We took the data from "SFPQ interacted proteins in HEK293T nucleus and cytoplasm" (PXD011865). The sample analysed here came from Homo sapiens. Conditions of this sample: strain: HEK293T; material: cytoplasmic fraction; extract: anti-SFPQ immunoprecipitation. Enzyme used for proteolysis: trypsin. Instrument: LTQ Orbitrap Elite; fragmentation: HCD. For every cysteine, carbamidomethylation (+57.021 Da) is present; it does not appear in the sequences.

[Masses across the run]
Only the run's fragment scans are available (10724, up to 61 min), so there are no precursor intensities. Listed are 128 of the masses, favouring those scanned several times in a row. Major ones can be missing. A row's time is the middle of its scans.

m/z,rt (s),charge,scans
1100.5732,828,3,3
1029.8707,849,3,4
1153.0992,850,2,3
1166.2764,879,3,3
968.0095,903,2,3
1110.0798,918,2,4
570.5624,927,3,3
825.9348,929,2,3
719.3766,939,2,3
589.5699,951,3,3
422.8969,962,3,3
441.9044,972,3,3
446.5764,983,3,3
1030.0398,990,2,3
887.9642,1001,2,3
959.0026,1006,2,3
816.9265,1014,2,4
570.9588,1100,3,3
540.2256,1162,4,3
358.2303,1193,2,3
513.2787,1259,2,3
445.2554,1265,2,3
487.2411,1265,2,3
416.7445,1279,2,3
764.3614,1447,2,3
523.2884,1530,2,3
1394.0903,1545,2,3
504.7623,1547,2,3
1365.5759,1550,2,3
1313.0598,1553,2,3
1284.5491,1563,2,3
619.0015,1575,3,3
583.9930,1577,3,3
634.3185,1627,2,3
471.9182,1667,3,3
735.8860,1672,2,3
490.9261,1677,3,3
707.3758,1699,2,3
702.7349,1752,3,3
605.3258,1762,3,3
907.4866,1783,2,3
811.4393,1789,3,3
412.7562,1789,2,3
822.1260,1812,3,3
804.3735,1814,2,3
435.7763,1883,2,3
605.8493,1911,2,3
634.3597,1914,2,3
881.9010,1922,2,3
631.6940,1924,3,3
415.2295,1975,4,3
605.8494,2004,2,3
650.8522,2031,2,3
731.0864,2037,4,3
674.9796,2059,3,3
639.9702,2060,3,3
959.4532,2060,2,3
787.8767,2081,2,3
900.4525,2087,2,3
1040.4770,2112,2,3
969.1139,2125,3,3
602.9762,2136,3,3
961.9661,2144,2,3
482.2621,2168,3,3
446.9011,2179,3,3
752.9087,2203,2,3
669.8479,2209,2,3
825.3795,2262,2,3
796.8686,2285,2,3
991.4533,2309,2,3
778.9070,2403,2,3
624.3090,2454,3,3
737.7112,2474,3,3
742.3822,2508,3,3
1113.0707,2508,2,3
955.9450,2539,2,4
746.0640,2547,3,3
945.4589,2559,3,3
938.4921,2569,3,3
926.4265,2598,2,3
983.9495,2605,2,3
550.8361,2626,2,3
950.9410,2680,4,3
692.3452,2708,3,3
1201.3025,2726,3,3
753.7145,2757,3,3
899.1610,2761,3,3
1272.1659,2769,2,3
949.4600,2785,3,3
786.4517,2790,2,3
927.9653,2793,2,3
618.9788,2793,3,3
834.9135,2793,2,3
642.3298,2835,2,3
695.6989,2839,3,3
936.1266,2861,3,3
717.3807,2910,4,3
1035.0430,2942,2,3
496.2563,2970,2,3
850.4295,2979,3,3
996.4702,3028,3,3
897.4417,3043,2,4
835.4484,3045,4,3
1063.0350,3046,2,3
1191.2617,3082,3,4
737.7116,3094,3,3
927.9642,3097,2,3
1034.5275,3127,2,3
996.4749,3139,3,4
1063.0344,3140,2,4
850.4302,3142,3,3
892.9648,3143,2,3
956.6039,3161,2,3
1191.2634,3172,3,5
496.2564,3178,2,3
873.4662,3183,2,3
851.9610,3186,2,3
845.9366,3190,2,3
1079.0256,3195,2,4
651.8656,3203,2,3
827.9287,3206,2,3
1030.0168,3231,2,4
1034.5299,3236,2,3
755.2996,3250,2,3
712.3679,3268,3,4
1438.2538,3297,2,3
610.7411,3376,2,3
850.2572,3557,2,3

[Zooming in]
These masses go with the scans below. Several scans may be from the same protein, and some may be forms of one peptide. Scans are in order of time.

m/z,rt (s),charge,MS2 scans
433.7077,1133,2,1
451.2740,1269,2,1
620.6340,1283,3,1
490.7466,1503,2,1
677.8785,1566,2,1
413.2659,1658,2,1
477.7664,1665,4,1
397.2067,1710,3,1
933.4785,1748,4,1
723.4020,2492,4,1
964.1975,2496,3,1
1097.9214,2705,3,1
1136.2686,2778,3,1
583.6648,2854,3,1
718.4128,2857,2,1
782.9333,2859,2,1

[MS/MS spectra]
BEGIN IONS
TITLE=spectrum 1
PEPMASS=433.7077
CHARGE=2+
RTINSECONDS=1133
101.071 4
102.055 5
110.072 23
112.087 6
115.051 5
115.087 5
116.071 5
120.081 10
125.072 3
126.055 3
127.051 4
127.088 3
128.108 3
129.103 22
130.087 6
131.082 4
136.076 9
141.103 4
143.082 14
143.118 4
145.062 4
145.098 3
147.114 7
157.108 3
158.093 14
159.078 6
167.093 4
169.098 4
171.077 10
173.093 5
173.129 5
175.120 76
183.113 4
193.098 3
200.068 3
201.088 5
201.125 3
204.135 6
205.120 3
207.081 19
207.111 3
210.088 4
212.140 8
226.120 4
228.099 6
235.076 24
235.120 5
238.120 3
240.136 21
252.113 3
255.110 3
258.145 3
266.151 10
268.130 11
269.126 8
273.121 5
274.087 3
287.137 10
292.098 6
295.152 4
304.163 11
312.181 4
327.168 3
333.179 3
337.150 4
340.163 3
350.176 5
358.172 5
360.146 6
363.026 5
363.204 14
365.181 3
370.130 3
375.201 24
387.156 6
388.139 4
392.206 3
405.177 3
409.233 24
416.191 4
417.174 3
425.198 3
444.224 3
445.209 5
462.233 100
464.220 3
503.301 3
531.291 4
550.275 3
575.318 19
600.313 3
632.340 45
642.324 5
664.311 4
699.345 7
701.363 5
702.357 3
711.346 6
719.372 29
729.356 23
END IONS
Leading candidate: M[Oxidation]SGLSAER
Assignment confidence: near certain
Source protein: Genetic suppressor element 1 (GSE1, Q14687)
Annotated peaks:
102.055: imm(E)
112.087: imm(R-NH3)
127.051: SG-H2O internal
131.082: SA-CO internal
145.062: SG internal
157.108: y1-H2O
158.093: y1-NH3
159.078: SA internal
171.077: b2-CH4SO
173.093: AE-CO internal
173.129: LS-CO internal
175.120: y1
183.113: LS-H2O internal
201.088: AE internal
201.125: LS internal
207.081: a2
228.099: b3-CH4SO
235.076: b2
240.136: SGL-H2O internal
258.145: SGL internal
274.087: b3-H2O
287.137: y2-NH3
292.098: b3
304.163: y2
358.172: y3-NH3
375.201: y3
425.198: precursor-NH3^2+
444.224: y4-H2O
445.209: y4-NH3
462.233: y4
575.318: y5
632.340: y6
701.363: y7-H2O
719.372: y7

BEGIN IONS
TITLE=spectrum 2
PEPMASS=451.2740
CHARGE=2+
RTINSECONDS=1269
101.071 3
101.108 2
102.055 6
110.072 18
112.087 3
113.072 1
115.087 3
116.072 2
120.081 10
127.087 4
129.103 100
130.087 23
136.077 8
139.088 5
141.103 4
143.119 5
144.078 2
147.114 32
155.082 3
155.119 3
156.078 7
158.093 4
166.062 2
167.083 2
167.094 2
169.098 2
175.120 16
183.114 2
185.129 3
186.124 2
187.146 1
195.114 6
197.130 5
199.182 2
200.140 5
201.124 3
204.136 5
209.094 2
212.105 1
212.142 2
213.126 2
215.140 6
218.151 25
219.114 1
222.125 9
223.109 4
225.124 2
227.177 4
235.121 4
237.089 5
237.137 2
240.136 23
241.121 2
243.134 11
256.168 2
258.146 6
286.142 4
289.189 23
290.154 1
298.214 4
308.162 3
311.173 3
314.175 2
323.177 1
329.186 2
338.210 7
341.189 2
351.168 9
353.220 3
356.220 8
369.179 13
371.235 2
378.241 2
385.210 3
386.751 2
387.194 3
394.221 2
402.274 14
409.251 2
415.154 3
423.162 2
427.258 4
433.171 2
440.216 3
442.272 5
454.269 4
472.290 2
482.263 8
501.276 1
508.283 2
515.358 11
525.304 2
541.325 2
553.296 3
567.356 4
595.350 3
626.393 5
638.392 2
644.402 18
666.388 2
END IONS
Leading candidate: EKELLAAK
Assignment confidence: near certain
Source protein: Genetic suppressor element 1 (GSE1, Q14687)
Annotated peaks:
101.108: imm(K)
102.055: a1
129.103: y1-H2O
130.087: y1-NH3
147.114: y1
200.140: y2-H2O
201.124: y2-NH3
218.151: y2
240.136: b2-H2O
241.121: b2-NH3
256.168: LAA internal
258.146: b2
289.189: y3
298.214: LLA internal
338.210: ELL-H2O internal
356.220: ELL internal
369.179: b3-H2O
378.241: y7-NH3^2+
386.751: y7^2+
402.274: y4
427.258: ELLA internal
442.272: precursor-H2O^2+
482.263: b4-H2O
515.358: y5
595.350: b5-H2O
626.393: y6-H2O
644.402: y6
666.388: b6-H2O

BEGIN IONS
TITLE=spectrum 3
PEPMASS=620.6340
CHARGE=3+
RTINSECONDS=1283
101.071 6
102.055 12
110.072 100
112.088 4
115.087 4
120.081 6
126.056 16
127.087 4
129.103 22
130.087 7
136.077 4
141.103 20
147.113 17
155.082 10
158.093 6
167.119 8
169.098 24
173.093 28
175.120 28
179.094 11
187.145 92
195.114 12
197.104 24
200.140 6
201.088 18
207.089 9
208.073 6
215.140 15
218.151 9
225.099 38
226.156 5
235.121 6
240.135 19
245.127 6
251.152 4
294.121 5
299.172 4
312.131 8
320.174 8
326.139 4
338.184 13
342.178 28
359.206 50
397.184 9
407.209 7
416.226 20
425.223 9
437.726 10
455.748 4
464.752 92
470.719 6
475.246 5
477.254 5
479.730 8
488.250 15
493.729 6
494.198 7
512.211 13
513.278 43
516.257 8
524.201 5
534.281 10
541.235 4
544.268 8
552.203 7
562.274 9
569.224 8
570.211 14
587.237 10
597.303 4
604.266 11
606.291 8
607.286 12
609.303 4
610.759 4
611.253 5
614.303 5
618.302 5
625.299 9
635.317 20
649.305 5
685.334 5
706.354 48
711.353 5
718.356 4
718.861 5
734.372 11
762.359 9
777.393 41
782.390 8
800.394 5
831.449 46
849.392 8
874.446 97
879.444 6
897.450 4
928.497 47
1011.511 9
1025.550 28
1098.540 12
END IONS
Leading candidate: AESHSLHSHPAAFEPSR
Assignment confidence: near certain
Source protein: Genetic suppressor element 1 (GSE1, Q14687)
Annotated peaks:
102.055: imm(E)
110.072: imm(H)
112.088: imm(R-NH3)
120.081: imm(F)
158.093: y1-NH3
173.093: a2
175.120: y1
201.088: b2
240.135: PAA internal
245.127: y2-NH3
294.121: SHS-H2O internal
312.131: SHS internal
320.174: HSL-H2O internal
338.184: HSL internal
342.178: y3-NH3
359.206: y3
437.726: y8^2+
475.246: HSLH internal
488.250: y4
493.729: b9^2+
494.198: b5-H2O
512.211: b5
597.303: a6
607.286: b6-H2O
609.303: y11-H2O^2+
618.302: y11^2+
625.299: b6
635.317: y5
706.354: y6
718.356: y13^2+
718.861: y13^2+ iso1
762.359: b7
777.393: y7
849.392: b8
874.446: y8
1011.511: y9
1098.540: y10

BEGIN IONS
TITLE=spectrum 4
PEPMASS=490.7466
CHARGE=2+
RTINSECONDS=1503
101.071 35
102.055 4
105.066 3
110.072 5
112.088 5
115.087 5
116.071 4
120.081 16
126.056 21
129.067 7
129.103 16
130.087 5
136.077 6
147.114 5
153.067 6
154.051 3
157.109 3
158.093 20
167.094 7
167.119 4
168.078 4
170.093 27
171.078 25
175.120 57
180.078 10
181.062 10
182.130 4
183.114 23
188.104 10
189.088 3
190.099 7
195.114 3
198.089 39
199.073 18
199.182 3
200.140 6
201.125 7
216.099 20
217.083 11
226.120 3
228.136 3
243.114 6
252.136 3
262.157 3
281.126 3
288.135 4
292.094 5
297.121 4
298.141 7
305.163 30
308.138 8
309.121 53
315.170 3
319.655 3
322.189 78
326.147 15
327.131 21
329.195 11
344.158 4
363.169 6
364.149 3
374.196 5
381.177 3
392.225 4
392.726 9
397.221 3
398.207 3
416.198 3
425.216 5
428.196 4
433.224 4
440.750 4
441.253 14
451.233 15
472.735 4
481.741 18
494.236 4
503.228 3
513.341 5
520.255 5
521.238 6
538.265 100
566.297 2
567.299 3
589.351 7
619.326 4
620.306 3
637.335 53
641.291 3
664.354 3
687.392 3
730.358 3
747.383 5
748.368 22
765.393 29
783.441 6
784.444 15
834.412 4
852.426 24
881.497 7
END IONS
Leading candidate: QSQVSEFR
Assignment confidence: near certain
Source protein: Genetic suppressor element 1 (GSE1, Q14687)
Annotated peaks:
101.071: a1
102.055: imm(E)
112.088: imm(R-NH3)
120.081: imm(F)
157.109: y1-H2O
158.093: y1-NH3
175.120: y1
188.104: a2
189.088: SE-CO internal
198.089: b2-H2O
199.073: b2-NH3
200.140: QV-CO internal
216.099: b2
217.083: SE internal
228.136: QV internal
305.163: y2-NH3
315.170: SQV internal
322.189: y2
326.147: b3-H2O
327.131: b3-NH3
344.158: b3
374.196: y6-H2O^2+
425.216: b4-H2O
433.224: y3-H2O
451.233: y3
481.741: precursor-H2O^2+
520.255: y4-H2O
521.238: y4-NH3
538.265: y4
619.326: y5-H2O
620.306: y5-NH3
637.335: y5
641.291: b6-H2O
747.383: y6-H2O
748.368: y6-NH3
765.393: y6
834.412: y7-H2O
852.426: y7

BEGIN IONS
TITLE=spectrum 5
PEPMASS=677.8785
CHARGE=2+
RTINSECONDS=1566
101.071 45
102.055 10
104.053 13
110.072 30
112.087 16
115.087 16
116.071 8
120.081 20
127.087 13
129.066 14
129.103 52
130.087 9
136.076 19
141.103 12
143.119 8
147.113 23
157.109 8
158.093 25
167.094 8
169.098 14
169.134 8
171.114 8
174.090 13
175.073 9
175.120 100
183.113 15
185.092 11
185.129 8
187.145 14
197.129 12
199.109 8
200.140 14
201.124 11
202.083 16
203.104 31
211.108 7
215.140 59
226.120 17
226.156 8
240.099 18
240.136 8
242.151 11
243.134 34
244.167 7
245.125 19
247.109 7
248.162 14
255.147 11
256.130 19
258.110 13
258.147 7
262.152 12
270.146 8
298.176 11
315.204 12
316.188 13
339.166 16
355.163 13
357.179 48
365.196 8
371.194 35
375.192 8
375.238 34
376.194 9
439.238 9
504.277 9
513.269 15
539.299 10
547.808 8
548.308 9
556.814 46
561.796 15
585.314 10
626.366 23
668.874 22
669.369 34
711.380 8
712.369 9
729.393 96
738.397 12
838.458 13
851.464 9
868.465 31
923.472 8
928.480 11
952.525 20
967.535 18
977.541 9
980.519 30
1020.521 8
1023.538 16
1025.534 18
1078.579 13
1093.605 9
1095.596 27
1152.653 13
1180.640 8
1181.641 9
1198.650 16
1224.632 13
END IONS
Leading candidate: LEQVRPQELSR
Assignment confidence: near certain
Source protein: Genetic suppressor element 1 (GSE1, Q14687)
Annotated peaks:
101.071: imm(Q)
102.055: imm(E)
112.087: imm(R-NH3)
157.109: y1-H2O
158.093: y1-NH3
175.120: y1
183.113: LS-H2O internal
201.124: LS internal
215.140: a2
226.120: PQ internal
240.099: EQ-H2O internal
243.134: b2
245.125: y2-NH3
258.110: EQ internal
262.152: y2
339.166: EQV-H2O internal
355.163: PQE internal
357.179: EQV internal
365.196: y6^2+
371.194: b3
375.238: y3
504.277: y4
547.808: y9-H2O^2+
548.308: y9-NH3^2+
556.814: y9^2+
626.366: b5
668.874: precursor-H2O^2+
669.369: precursor-NH3^2+
711.380: y6-H2O
712.369: y6-NH3
729.393: y6
868.465: y7-NH3
952.525: a8
967.535: y8-NH3
980.519: b8
1093.605: b9
1095.596: y9-NH3
1180.640: b10
1181.641: b10 iso1
1224.632: y10-NH3

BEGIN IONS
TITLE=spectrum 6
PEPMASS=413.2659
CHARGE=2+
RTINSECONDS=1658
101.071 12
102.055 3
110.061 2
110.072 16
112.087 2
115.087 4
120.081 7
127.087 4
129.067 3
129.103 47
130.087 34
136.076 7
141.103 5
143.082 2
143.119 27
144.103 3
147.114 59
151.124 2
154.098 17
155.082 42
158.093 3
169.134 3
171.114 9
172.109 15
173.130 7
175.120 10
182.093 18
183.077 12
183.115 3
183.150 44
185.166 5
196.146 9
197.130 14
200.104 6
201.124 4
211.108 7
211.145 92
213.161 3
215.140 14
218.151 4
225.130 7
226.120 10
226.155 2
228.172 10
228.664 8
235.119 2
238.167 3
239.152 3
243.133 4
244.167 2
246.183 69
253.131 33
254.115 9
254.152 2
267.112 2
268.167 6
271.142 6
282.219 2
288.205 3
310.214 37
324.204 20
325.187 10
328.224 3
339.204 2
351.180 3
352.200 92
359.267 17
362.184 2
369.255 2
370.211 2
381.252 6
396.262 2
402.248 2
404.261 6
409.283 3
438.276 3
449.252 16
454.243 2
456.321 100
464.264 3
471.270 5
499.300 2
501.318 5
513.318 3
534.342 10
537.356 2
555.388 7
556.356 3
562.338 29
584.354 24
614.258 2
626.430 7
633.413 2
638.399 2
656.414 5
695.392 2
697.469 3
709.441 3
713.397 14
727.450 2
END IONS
Leading candidate: QAAVPLVK
Assignment confidence: near certain
Source protein: Genetic suppressor element 1 (GSE1, Q14687)
Annotated peaks:
101.071: a1
115.087: AA-CO internal
129.103: y1-H2O
130.087: y1-NH3
143.082: AA internal
143.119: AV-CO internal
147.114: y1
169.134: VP-CO internal
171.114: AV internal
172.109: a2
182.093: b2-H2O
183.077: b2-NH3
183.150: PL-CO internal
185.166: LV-CO internal
197.130: VP internal
200.104: b2
211.145: PL internal
213.161: LV internal
228.172: y2-H2O
228.664: y4^2+
246.183: y2
253.131: b3-H2O
254.115: b3-NH3
268.167: AVP internal
271.142: b3
310.214: VPL internal
339.204: AAVP internal
352.200: b4-H2O
359.267: y3
370.211: b4
381.252: AVPL internal
404.261: precursor-H2O^2+
409.283: VPLV internal
449.252: b5-H2O
456.321: y4
555.388: y5
562.338: b6-H2O
626.430: y6
697.469: y7

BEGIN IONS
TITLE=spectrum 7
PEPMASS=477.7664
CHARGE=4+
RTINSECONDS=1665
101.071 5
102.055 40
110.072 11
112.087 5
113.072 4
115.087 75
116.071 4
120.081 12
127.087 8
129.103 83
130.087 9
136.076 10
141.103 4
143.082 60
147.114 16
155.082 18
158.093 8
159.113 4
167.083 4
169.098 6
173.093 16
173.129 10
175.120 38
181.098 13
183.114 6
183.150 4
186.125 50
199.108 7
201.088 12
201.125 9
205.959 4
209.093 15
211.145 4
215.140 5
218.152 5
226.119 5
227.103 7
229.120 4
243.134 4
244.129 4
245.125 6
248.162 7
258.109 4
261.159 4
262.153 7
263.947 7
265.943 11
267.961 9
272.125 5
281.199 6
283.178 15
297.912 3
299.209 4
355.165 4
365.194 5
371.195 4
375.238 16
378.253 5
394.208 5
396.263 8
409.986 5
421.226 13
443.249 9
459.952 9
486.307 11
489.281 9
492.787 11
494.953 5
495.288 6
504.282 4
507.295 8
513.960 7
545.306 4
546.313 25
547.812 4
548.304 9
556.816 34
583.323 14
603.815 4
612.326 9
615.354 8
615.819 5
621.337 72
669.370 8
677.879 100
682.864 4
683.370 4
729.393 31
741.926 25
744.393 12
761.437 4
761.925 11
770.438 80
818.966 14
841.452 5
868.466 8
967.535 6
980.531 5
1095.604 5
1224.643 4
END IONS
Against scan 5, this peptide measures about 553.29 Da heavier. Shared peaks include scan 5's y1, y2, y3, y4, y6 and y9^2+.
Leading candidate: AAEPGKLEQVRPQELSR
Assignment confidence: near certain
Source protein: Genetic suppressor element 1 (GSE1, Q14687)
Annotated peaks:
101.071: imm(Q)
102.055: imm(E)
112.087: imm(R-NH3)
115.087: a2
127.087: PG-CO internal
143.082: b2
155.082: PG internal
158.093: y1-NH3
173.093: AE-CO internal
173.129: LS-CO internal
175.120: y1
183.114: LS-H2O internal
186.125: GK internal
199.108: EP-CO internal
201.088: AE internal
201.125: LS internal
209.093: EP-H2O internal
215.140: LE-CO internal
226.119: PQ internal
227.103: EP internal
243.134: LE internal
244.129: a3
245.125: y2-NH3
258.109: EQ internal
262.153: y2
272.125: b3
283.178: PGK internal
299.209: GKL internal
355.165: PQE internal
371.195: LEQ internal
375.238: y3
396.263: PGKL internal
409.986: y14^4+
443.249: y7^2+
492.787: y8^2+
494.953: y12^3+
495.288: y12^3+ iso1
504.282: y4
513.960: y13^3+
546.313: y14^3+
547.812: y9-H2O^2+
548.304: y9-NH3^2+
556.816: y9^2+
612.326: y10-H2O^2+
621.337: y10^2+
669.370: y11-NH3^2+
677.879: y11^2+
729.393: y6
741.926: y12^2+
761.437: y13-H2O^2+
761.925: y13-NH3^2+
770.438: y13^2+
818.966: y14^2+
868.466: y7-NH3
967.535: y8-NH3
1095.604: y9-NH3
1224.643: y10-NH3

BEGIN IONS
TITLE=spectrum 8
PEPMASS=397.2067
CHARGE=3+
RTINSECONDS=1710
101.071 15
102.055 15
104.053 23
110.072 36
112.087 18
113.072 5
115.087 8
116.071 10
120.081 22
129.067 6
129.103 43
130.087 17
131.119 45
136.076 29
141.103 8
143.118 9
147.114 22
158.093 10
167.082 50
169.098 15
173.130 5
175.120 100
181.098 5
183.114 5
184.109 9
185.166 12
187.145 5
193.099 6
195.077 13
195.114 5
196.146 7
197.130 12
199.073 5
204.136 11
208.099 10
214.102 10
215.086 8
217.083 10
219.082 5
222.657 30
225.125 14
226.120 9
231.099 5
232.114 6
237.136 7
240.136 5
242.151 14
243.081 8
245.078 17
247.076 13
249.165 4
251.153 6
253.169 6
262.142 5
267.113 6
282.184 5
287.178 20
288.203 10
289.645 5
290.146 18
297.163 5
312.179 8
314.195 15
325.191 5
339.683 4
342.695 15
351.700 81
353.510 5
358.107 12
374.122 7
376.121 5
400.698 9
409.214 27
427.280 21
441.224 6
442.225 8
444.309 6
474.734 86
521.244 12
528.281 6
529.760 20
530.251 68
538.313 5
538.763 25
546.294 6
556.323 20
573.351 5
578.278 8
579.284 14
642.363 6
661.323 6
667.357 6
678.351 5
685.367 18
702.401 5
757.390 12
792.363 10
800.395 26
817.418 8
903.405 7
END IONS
Leading candidate: LQMDEELRR
Assignment confidence: near certain
Source protein: Genetic suppressor element 1 (GSE1, Q14687)
Annotated peaks:
101.071: imm(Q)
102.055: imm(E)
104.053: imm(M)
112.087: imm(R-NH3)
158.093: y1-NH3
175.120: y1
217.083: DE-CO internal
219.082: MD-CO internal
222.657: y3^2+
225.125: b2-NH3
242.151: b2
245.078: DE internal
247.076: MD internal
287.178: y4^2+
314.195: y2-NH3
342.695: y5-H2O^2+
351.700: y5^2+
358.107: MDE-H2O internal
374.122: DEE internal
376.121: MDE internal
400.698: y6-NH3^2+
409.214: y6^2+
427.280: y3-NH3
444.309: y3
474.734: y7^2+
528.281: EELR internal
529.760: y8-H2O^2+
530.251: y8-NH3^2+
538.763: y8^2+
556.323: y4-NH3
573.351: y4
685.367: y5-NH3
800.395: y6-NH3
817.418: y6

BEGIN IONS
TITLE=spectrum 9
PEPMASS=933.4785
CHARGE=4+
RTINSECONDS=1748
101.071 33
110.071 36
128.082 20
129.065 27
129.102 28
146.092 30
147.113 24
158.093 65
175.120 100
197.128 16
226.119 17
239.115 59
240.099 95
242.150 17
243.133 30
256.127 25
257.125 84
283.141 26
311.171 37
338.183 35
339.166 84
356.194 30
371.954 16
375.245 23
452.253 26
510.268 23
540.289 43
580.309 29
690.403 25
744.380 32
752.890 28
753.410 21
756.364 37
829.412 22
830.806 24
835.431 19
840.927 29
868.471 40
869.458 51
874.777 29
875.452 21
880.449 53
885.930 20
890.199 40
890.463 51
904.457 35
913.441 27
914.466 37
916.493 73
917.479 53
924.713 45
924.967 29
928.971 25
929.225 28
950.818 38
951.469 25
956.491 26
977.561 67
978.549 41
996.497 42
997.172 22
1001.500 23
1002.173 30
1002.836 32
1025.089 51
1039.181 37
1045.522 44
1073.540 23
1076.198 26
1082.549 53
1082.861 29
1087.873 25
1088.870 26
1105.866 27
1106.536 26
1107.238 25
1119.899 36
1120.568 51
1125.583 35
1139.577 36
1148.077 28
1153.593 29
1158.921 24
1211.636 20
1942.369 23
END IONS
Leading candidate: QQVLEQHLDMGRPPVPAEAEHRPESTTRPGPNR via the M+1 peak
Assignment confidence: very likely
Source protein: Genetic suppressor element 1 (GSE1, Q14687)
Annotated peaks:
101.071: a1
110.071: imm(H)
158.093: y1-NH3
175.120: y1
239.115: b2-H2O
240.099: b2-NH3
257.125: b2
338.183: b3-H2O
339.166: b3-NH3
356.194: b3
452.253: b4-NH3
540.289: y5
580.309: b5-H2O
744.380: y13-NH3^2+
752.890: y13^2+
880.449: y24^3+
928.971: precursor-NH3^4+
929.225: precursor-NH3^4+ iso1
956.491: y26^3+
1001.500: y18^2+
1002.173: y27^3+
1073.540: b9-H2O
1087.873: y29^3+
1139.577: y21-NH3^2+
1148.077: y21^2+

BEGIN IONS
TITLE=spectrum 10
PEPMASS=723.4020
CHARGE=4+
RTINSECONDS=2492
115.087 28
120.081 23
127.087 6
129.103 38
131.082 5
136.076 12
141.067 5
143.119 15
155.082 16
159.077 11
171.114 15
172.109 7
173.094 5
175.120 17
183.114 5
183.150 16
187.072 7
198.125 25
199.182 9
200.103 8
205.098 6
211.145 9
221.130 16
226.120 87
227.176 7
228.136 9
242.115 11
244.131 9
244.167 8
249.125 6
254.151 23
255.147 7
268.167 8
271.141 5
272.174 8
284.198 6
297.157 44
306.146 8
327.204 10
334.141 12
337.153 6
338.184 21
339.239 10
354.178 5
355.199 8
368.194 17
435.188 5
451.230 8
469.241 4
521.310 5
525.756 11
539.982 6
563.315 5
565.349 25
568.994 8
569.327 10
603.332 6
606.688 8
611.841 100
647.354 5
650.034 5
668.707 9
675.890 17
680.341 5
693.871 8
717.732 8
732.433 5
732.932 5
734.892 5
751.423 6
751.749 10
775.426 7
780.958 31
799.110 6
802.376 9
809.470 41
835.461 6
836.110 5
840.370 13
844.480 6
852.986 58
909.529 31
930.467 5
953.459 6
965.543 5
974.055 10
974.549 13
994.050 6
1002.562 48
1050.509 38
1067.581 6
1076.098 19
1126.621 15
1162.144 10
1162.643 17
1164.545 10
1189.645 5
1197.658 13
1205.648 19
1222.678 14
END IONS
Leading candidate: ASLPQAATFGELSGPLKPGSPYRPPVPR
Assignment confidence: near certain
Source protein: Genetic suppressor element 1 (GSE1, Q14687)
Annotated peaks:
120.081: imm(F)
127.087: GP-CO internal
131.082: a2
136.076: imm(Y)
141.067: b2-H2O
155.082: GP internal
159.077: b2
172.109: QA-CO internal
173.094: AT internal
175.120: y1
183.150: LP-CO internal
187.072: GE internal
198.125: PQ-CO internal
200.103: QA internal
205.098: FG internal
211.145: LP internal
221.130: TF-CO internal
226.120: PQ internal
242.115: SGP internal
244.131: AAT internal
244.167: a3
249.125: TF internal
254.151: b3-H2O
255.147: y2-NH3
268.167: GPL internal
271.141: QAA internal
272.174: y2
297.157: PQA internal
306.146: TFG internal
334.141: FGE internal
339.239: PLK internal
355.199: LSGP internal
368.194: PQAA internal
435.188: TFGE internal
469.241: PQAAT internal
539.982: y15^3+
563.315: y10^2+
565.349: y5
568.994: y16^3+
569.327: y16^3+ iso1
603.332: y11-NH3^2+
606.688: y17^3+
611.841: y11^2+
668.707: y19^3+
675.890: y12^2+
717.732: y20^3+
732.433: y13^2+
732.932: y13^2+ iso1
751.423: y21^3+
780.958: y14^2+
809.470: y15^2+
844.480: y16-NH3^2+
852.986: y16^2+
909.529: y17^2+
965.543: y18-NH3^2+
974.055: y18^2+
974.549: y18^2+ iso1
994.050: y19-NH3^2+
1002.562: y19^2+
1067.581: y20-NH3^2+
1076.098: y20^2+
1126.621: y21^2+
1162.144: y22^2+
1162.643: y22^2+ iso1
1197.658: y23^2+
1205.648: y11-NH3
1222.678: y11

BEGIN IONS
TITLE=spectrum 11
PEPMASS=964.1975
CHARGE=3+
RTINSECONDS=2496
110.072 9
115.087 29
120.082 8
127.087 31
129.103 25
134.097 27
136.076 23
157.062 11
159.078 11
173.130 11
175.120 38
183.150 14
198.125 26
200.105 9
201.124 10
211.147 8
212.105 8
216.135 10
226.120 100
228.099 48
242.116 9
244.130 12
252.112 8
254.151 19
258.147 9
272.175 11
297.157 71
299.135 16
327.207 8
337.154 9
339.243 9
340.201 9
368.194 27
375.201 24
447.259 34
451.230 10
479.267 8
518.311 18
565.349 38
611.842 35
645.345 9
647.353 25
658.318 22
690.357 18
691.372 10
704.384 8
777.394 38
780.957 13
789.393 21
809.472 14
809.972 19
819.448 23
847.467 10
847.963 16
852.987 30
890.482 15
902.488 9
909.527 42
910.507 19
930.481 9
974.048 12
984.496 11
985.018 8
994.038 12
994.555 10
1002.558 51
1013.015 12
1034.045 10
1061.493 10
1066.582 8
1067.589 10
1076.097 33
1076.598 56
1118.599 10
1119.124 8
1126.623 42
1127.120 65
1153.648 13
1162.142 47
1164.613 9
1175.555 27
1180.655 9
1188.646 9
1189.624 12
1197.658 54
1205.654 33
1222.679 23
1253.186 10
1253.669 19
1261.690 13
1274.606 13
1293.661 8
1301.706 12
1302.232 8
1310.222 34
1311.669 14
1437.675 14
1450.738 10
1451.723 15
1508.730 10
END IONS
The same neutral mass as scan 10, at another charge and at about the same time. Shared peaks include that scan's y16^2+, y17^2+, y18^2+, y19^2+, y20^2+, y21^2+, y22^2+ and y23^2+.
Leading candidate: ASLPQAATFGELSGPLKPGSPYRPPVPR
Assignment confidence: near certain
Source protein: Genetic suppressor element 1 (GSE1, Q14687)
Annotated peaks:
120.082: imm(F)
136.076: imm(Y)
159.078: b2
175.120: y1
226.120: AAT-H2O internal
242.116: SGP internal
244.130: AAT internal
254.151: b3-H2O
272.175: y2
297.157: PQA internal
339.243: PLK internal
368.194: PQAA internal
479.267: b5-H2O
565.349: y5
611.842: y11^2+
780.957: y14^2+
809.472: y15^2+
809.972: y15^2+ iso1
852.987: y16^2+
909.527: y17^2+
974.048: y18^2+
994.038: y19-NH3^2+
1002.558: y19^2+
1067.589: y20-NH3^2+
1076.097: y20^2+
1076.598: y20^2+ iso1
1126.623: y21^2+
1127.120: y21^2+ iso1
1162.142: y22^2+
1188.646: y23-H2O^2+
1197.658: y23^2+
1205.654: y11-NH3
1222.679: y11
1253.186: y24-NH3^2+
1261.690: y24^2+
1301.706: b26-NH3^2+
1310.222: b26^2+
Likely interfering peptide: SLGYAYVNFQQPADAER/2 at m/z 964.97, with b2 201.124, b3 258.147, y3 375.201, y6 658.318, y10 1175.555, y13 1508.730

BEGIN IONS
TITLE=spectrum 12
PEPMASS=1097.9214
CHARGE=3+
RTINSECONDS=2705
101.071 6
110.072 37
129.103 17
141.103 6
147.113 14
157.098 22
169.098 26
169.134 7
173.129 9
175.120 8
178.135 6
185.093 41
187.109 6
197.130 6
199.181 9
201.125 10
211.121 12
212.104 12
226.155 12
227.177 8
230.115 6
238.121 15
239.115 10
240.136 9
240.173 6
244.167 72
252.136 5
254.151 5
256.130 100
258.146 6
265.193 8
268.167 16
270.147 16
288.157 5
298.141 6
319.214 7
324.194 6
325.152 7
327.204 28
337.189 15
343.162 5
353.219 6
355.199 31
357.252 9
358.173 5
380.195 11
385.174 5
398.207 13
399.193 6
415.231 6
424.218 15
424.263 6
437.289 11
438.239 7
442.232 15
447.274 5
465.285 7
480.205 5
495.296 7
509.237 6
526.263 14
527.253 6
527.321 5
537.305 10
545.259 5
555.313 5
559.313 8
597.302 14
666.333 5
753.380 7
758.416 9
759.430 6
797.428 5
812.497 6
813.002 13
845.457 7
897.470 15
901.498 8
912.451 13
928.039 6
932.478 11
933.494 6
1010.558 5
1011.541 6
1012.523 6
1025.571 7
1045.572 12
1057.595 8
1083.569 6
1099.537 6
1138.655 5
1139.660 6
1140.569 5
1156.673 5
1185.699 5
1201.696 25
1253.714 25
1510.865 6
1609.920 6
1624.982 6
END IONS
Leading candidate: SPAVSLSEPATQQASLDVEKPVGVAASLSDIPK
Assignment confidence: near certain
Source protein: Genetic suppressor element 1 (GSE1, Q14687)
Annotated peaks:
101.071: imm(Q)
129.103: y1-H2O
147.113: y1
157.098: a2
185.093: b2
212.104: AAS-H2O internal
226.155: y2-H2O
230.115: AAS internal
238.121: b3-H2O
240.136: AVS-H2O internal
244.167: y2
252.136: PAT-H2O internal
254.151: PVG internal
256.130: b3
258.146: AVS internal
268.167: PAV internal
270.147: PAT internal
288.157: SLS internal
298.141: EPA internal
327.204: a4
337.189: b4-H2O
353.219: PVGV internal
355.199: b4
357.252: y3
358.173: TQQ internal
385.174: SEPA internal
398.207: PATQ internal
424.218: b5-H2O
442.232: b5
495.296: PVGVAA internal
526.263: PATQQ internal
527.321: a6
537.305: b6-H2O
555.313: b6
559.313: y5
597.302: PATQQA internal
753.380: b8-H2O
759.430: y7
901.498: y9
1057.595: y11
1138.655: y12-H2O
1139.660: y12-H2O iso1
1156.673: y12
1253.714: y13
1510.865: y15
1609.920: y16

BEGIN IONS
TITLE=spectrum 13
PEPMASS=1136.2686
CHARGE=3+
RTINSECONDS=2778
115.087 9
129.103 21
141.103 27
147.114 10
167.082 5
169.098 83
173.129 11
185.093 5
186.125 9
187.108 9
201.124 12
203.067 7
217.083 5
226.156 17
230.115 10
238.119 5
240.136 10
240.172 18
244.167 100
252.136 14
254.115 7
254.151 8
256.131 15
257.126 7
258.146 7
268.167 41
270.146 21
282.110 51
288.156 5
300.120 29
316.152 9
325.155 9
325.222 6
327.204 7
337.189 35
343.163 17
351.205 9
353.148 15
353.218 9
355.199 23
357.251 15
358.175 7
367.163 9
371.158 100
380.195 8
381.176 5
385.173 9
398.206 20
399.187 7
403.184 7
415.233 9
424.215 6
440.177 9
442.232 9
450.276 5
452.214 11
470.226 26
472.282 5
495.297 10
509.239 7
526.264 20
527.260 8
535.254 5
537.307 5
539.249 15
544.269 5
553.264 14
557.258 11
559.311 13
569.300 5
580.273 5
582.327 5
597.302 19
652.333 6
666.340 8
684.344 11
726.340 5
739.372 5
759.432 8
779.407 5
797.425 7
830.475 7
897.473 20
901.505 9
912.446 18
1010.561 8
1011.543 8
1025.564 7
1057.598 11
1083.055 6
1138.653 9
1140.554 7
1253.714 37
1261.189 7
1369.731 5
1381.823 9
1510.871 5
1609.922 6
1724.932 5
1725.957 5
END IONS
Compared with scan 12, the neutral mass is about 115.04 Da heavier. The peaks in common include scan 12's y3, y5, y7, y9, y11, y13, y15 and y16.
Leading candidate: DSPAVSLSEPATQQASLDVEKPVGVAASLSDIPK
Assignment confidence: near certain
Source protein: Genetic suppressor element 1 (GSE1, Q14687)
Annotated peaks:
129.103: y1-H2O
147.114: y1
203.067: b2
226.156: y2-H2O
230.115: AAS internal
238.119: SPA-H2O internal
240.136: AVS-H2O internal
244.167: y2
252.136: PAT-H2O internal
254.151: PVG internal
256.131: SPA internal
258.146: AVS internal
268.167: PAV internal
270.146: PAT internal
282.110: b3-H2O
288.156: SLS internal
300.120: b3
316.152: SLD internal
327.204: VGVA internal
337.189: EKP-H2O internal
343.163: a4
353.148: b4-H2O
353.218: PVGV internal
355.199: EKP internal
357.251: y3
358.175: TQQ internal
371.158: b4
385.173: SEPA internal
398.206: PATQ internal
399.187: EPAT internal
403.184: SLSD internal
442.232: a5
452.214: b5-H2O
470.226: b5
472.282: y4
495.297: PVGVAA internal
526.264: PATQQ internal
539.249: b6-H2O
557.258: b6
559.311: y5
597.302: PATQQA internal
652.333: b7-H2O
739.372: b8-H2O
759.432: y7
830.475: y8
901.505: y9
1057.598: y11
1138.653: y12-H2O
1253.714: y13
1261.189: y25^2+
1381.823: y14
1510.871: y15
1609.922: y16
1724.932: y17

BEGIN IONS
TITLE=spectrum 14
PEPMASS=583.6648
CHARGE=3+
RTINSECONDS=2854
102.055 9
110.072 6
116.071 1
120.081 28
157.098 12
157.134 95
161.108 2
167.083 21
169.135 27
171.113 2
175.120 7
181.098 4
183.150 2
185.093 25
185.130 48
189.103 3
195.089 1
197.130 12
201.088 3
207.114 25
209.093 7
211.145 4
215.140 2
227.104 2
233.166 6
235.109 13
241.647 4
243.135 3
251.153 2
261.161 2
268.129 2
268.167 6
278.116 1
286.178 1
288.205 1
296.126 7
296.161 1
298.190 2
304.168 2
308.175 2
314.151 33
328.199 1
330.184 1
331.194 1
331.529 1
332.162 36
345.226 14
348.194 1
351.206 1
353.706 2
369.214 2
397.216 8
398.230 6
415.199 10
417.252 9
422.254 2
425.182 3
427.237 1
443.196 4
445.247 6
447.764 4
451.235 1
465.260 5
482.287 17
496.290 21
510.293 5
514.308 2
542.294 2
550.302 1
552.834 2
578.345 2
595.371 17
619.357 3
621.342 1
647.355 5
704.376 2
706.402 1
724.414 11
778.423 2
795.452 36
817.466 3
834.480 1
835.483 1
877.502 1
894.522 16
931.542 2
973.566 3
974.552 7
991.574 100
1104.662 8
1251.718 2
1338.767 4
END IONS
Leading candidate: ALEPSFLPVAELHGLR
Assignment confidence: near certain
Source protein: Genetic suppressor element 1 (GSE1, Q14687)
Annotated peaks:
102.055: imm(E)
110.072: imm(H)
120.081: imm(F)
157.098: PS-CO internal
157.134: a2
167.083: PS-H2O internal
169.135: PV-CO internal
171.113: VA internal
175.120: y1
183.150: LP-CO internal
185.093: PS internal
185.130: b2
195.089: HG internal
197.130: PV internal
201.088: AE internal
207.114: SF-CO internal
209.093: EP-H2O internal
211.145: LP internal
215.140: LE-CO internal
227.104: EP internal
233.166: FL-CO internal
235.109: SF internal
241.647: y4^2+
243.135: LE internal
251.153: LH internal
261.161: FL internal
268.167: PVA internal
286.178: a3
288.205: y2
296.161: b3-H2O
298.190: y5^2+
308.175: LHG internal
314.151: PSF-H2O internal
328.199: y3-NH3
330.184: SFL-H2O internal
332.162: PSF internal
345.226: y3
348.194: SFL internal
353.706: y6-H2O^2+
398.230: y7^2+
445.247: PSFL internal
447.764: y8^2+
451.235: AELH internal
465.260: y4-NH3
482.287: y4
496.290: y9^2+
510.293: PVAEL internal
552.834: y10^2+
578.345: y5-NH3
595.371: y5
647.355: PVAELH internal
706.402: y6-H2O
724.414: y6
778.423: y7-NH3
795.452: y7
877.502: y8-NH3
894.522: y8
973.566: y9-H2O
974.552: y9-NH3
991.574: y9
1104.662: y10
1251.718: y11
1338.767: y12

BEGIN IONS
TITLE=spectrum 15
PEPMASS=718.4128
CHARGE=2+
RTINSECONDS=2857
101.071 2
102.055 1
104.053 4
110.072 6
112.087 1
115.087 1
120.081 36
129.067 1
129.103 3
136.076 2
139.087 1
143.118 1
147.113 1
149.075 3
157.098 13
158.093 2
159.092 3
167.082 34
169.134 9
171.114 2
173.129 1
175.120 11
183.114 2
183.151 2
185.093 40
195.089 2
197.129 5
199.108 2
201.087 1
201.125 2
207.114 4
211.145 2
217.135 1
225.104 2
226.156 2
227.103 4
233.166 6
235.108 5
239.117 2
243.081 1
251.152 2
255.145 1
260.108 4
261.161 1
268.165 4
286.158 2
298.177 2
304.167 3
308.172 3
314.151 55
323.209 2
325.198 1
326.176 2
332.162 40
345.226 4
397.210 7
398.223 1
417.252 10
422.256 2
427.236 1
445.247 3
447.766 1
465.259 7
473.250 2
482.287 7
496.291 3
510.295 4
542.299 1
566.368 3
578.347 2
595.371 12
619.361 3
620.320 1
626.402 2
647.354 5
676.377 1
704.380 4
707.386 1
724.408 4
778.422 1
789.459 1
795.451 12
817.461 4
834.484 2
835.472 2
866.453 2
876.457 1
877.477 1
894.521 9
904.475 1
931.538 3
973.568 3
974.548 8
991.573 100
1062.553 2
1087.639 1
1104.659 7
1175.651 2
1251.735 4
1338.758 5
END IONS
Against scan 14, this peptide measures about 313.16 Da lighter. Shared peaks include that scan's y7, y8, y8^2+, y9, y9^2+, y10, y11 and y12.
Leading candidate: PSFLPVAELHGLR
Assignment confidence: near certain
Source protein: Genetic suppressor element 1 (GSE1, Q14687)
Annotated peaks:
102.055: imm(E)
110.072: imm(H)
112.087: imm(R-NH3)
120.081: imm(F)
143.118: VA-CO internal
157.098: a2
158.093: y1-NH3
167.082: b2-H2O
169.134: PV-CO internal
171.114: VA internal
175.120: y1
183.151: LP-CO internal
185.093: b2
195.089: HG internal
197.129: PV internal
201.087: AE internal
207.114: SF-CO internal
211.145: LP internal
233.166: FL-CO internal
235.108: SF internal
251.152: LH internal
261.161: FL internal
268.165: PVA internal
304.167: a3
308.172: LHG internal
314.151: b3-H2O
332.162: b3
345.226: y3
397.210: PVAE internal
417.252: a4
427.236: b4-H2O
445.247: b4
447.766: y8^2+
465.259: y4-NH3
482.287: y4
496.291: y9^2+
510.295: PVAEL internal
542.299: b5
578.347: y5-NH3
595.371: y5
647.354: PVAELH internal
707.386: y6-NH3
724.408: y6
778.422: y7-NH3
795.451: y7
894.521: y8
973.568: y9-H2O
974.548: y9-NH3
991.573: y9
1087.639: y10-NH3
1104.659: y10
1251.735: y11
1338.758: y12

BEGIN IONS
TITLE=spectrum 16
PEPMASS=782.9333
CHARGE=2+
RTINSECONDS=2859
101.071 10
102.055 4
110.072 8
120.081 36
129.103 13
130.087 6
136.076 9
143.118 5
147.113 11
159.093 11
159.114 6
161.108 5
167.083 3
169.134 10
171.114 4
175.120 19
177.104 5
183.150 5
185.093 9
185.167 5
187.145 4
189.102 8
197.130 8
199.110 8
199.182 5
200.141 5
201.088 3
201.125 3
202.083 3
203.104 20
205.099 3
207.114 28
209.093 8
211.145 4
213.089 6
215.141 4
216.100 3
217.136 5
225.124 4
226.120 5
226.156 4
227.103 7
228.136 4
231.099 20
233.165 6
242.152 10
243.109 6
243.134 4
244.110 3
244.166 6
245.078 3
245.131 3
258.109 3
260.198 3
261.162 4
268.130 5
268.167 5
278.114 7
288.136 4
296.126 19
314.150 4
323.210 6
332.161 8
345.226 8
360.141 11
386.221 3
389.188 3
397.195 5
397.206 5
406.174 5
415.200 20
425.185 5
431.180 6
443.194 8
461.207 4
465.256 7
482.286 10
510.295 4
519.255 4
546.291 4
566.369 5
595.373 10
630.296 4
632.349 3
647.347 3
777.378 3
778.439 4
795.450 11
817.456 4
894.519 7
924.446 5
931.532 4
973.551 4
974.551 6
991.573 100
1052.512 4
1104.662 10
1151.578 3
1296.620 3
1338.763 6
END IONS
Against scan 15, this peptide measures about 129.04 Da heavier. The peaks in common include scan 15's y3, y4, y5, y7, y8, y9, y10 and y12. Moved by the same mass: scan 15's b3 to 461.207 (b4 here).
Leading candidate: EPSFLPVAELHGLR
Assignment confidence: near certain
Source protein: Genetic suppressor element 1 (GSE1, Q14687)
Annotated peaks:
102.055: a1
110.072: imm(H)
120.081: imm(F)
175.120: y1
199.110: a2
209.093: b2-H2O
227.103: b2
268.167: PVA internal
296.126: b3-H2O
314.150: PSF-H2O internal
332.161: PSF internal
345.226: y3
443.194: b4-H2O
461.207: b4
465.256: y4-NH3
482.286: y4
510.295: PVAEL internal
595.373: y5
795.450: y7
894.519: y8
974.551: y9-NH3
991.573: y9
1104.662: y10
1338.763: y12

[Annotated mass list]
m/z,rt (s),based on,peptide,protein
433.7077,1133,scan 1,M[Oxidation]SGLSAER,GSE1
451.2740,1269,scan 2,EKELLAAK,GSE1
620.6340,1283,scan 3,AESHSLHSHPAAFEPSR,GSE1
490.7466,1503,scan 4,QSQVSEFR,GSE1
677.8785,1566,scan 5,LEQVRPQELSR,GSE1
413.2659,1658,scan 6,QAAVPLVK,GSE1
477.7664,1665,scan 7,AAEPGKLEQVRPQELSR,GSE1
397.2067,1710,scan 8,LQMDEELRR,GSE1
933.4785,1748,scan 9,QQVLEQHLDMGRPPVPAEAEHRPESTTRPGPNR via the M+1 peak,GSE1
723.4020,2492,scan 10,ASLPQAATFGELSGPLKPGSPYRPPVPR,GSE1
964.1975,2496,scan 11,ASLPQAATFGELSGPLKPGSPYRPPVPR,GSE1
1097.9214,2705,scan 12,SPAVSLSEPATQQASLDVEKPVGVAASLSDIPK,GSE1
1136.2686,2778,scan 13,DSPAVSLSEPATQQASLDVEKPVGVAASLSDIPK,GSE1
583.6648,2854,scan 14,ALEPSFLPVAELHGLR,GSE1
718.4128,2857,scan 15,PSFLPVAELHGLR,GSE1
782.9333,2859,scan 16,EPSFLPVAELHGLR,GSE1

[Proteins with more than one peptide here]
- Scans 1, 2, 3, 4, 5, 6, 7, 8, 9, 10, 11, 12, 13, 14, 15 and 16: 15 peptides of Genetic suppressor element 1 (GSE1, Q14687). These scans cover residues 323-339, 395-418, 512-552, 600-624, 691-718 and 912-962 of its 1217 residues.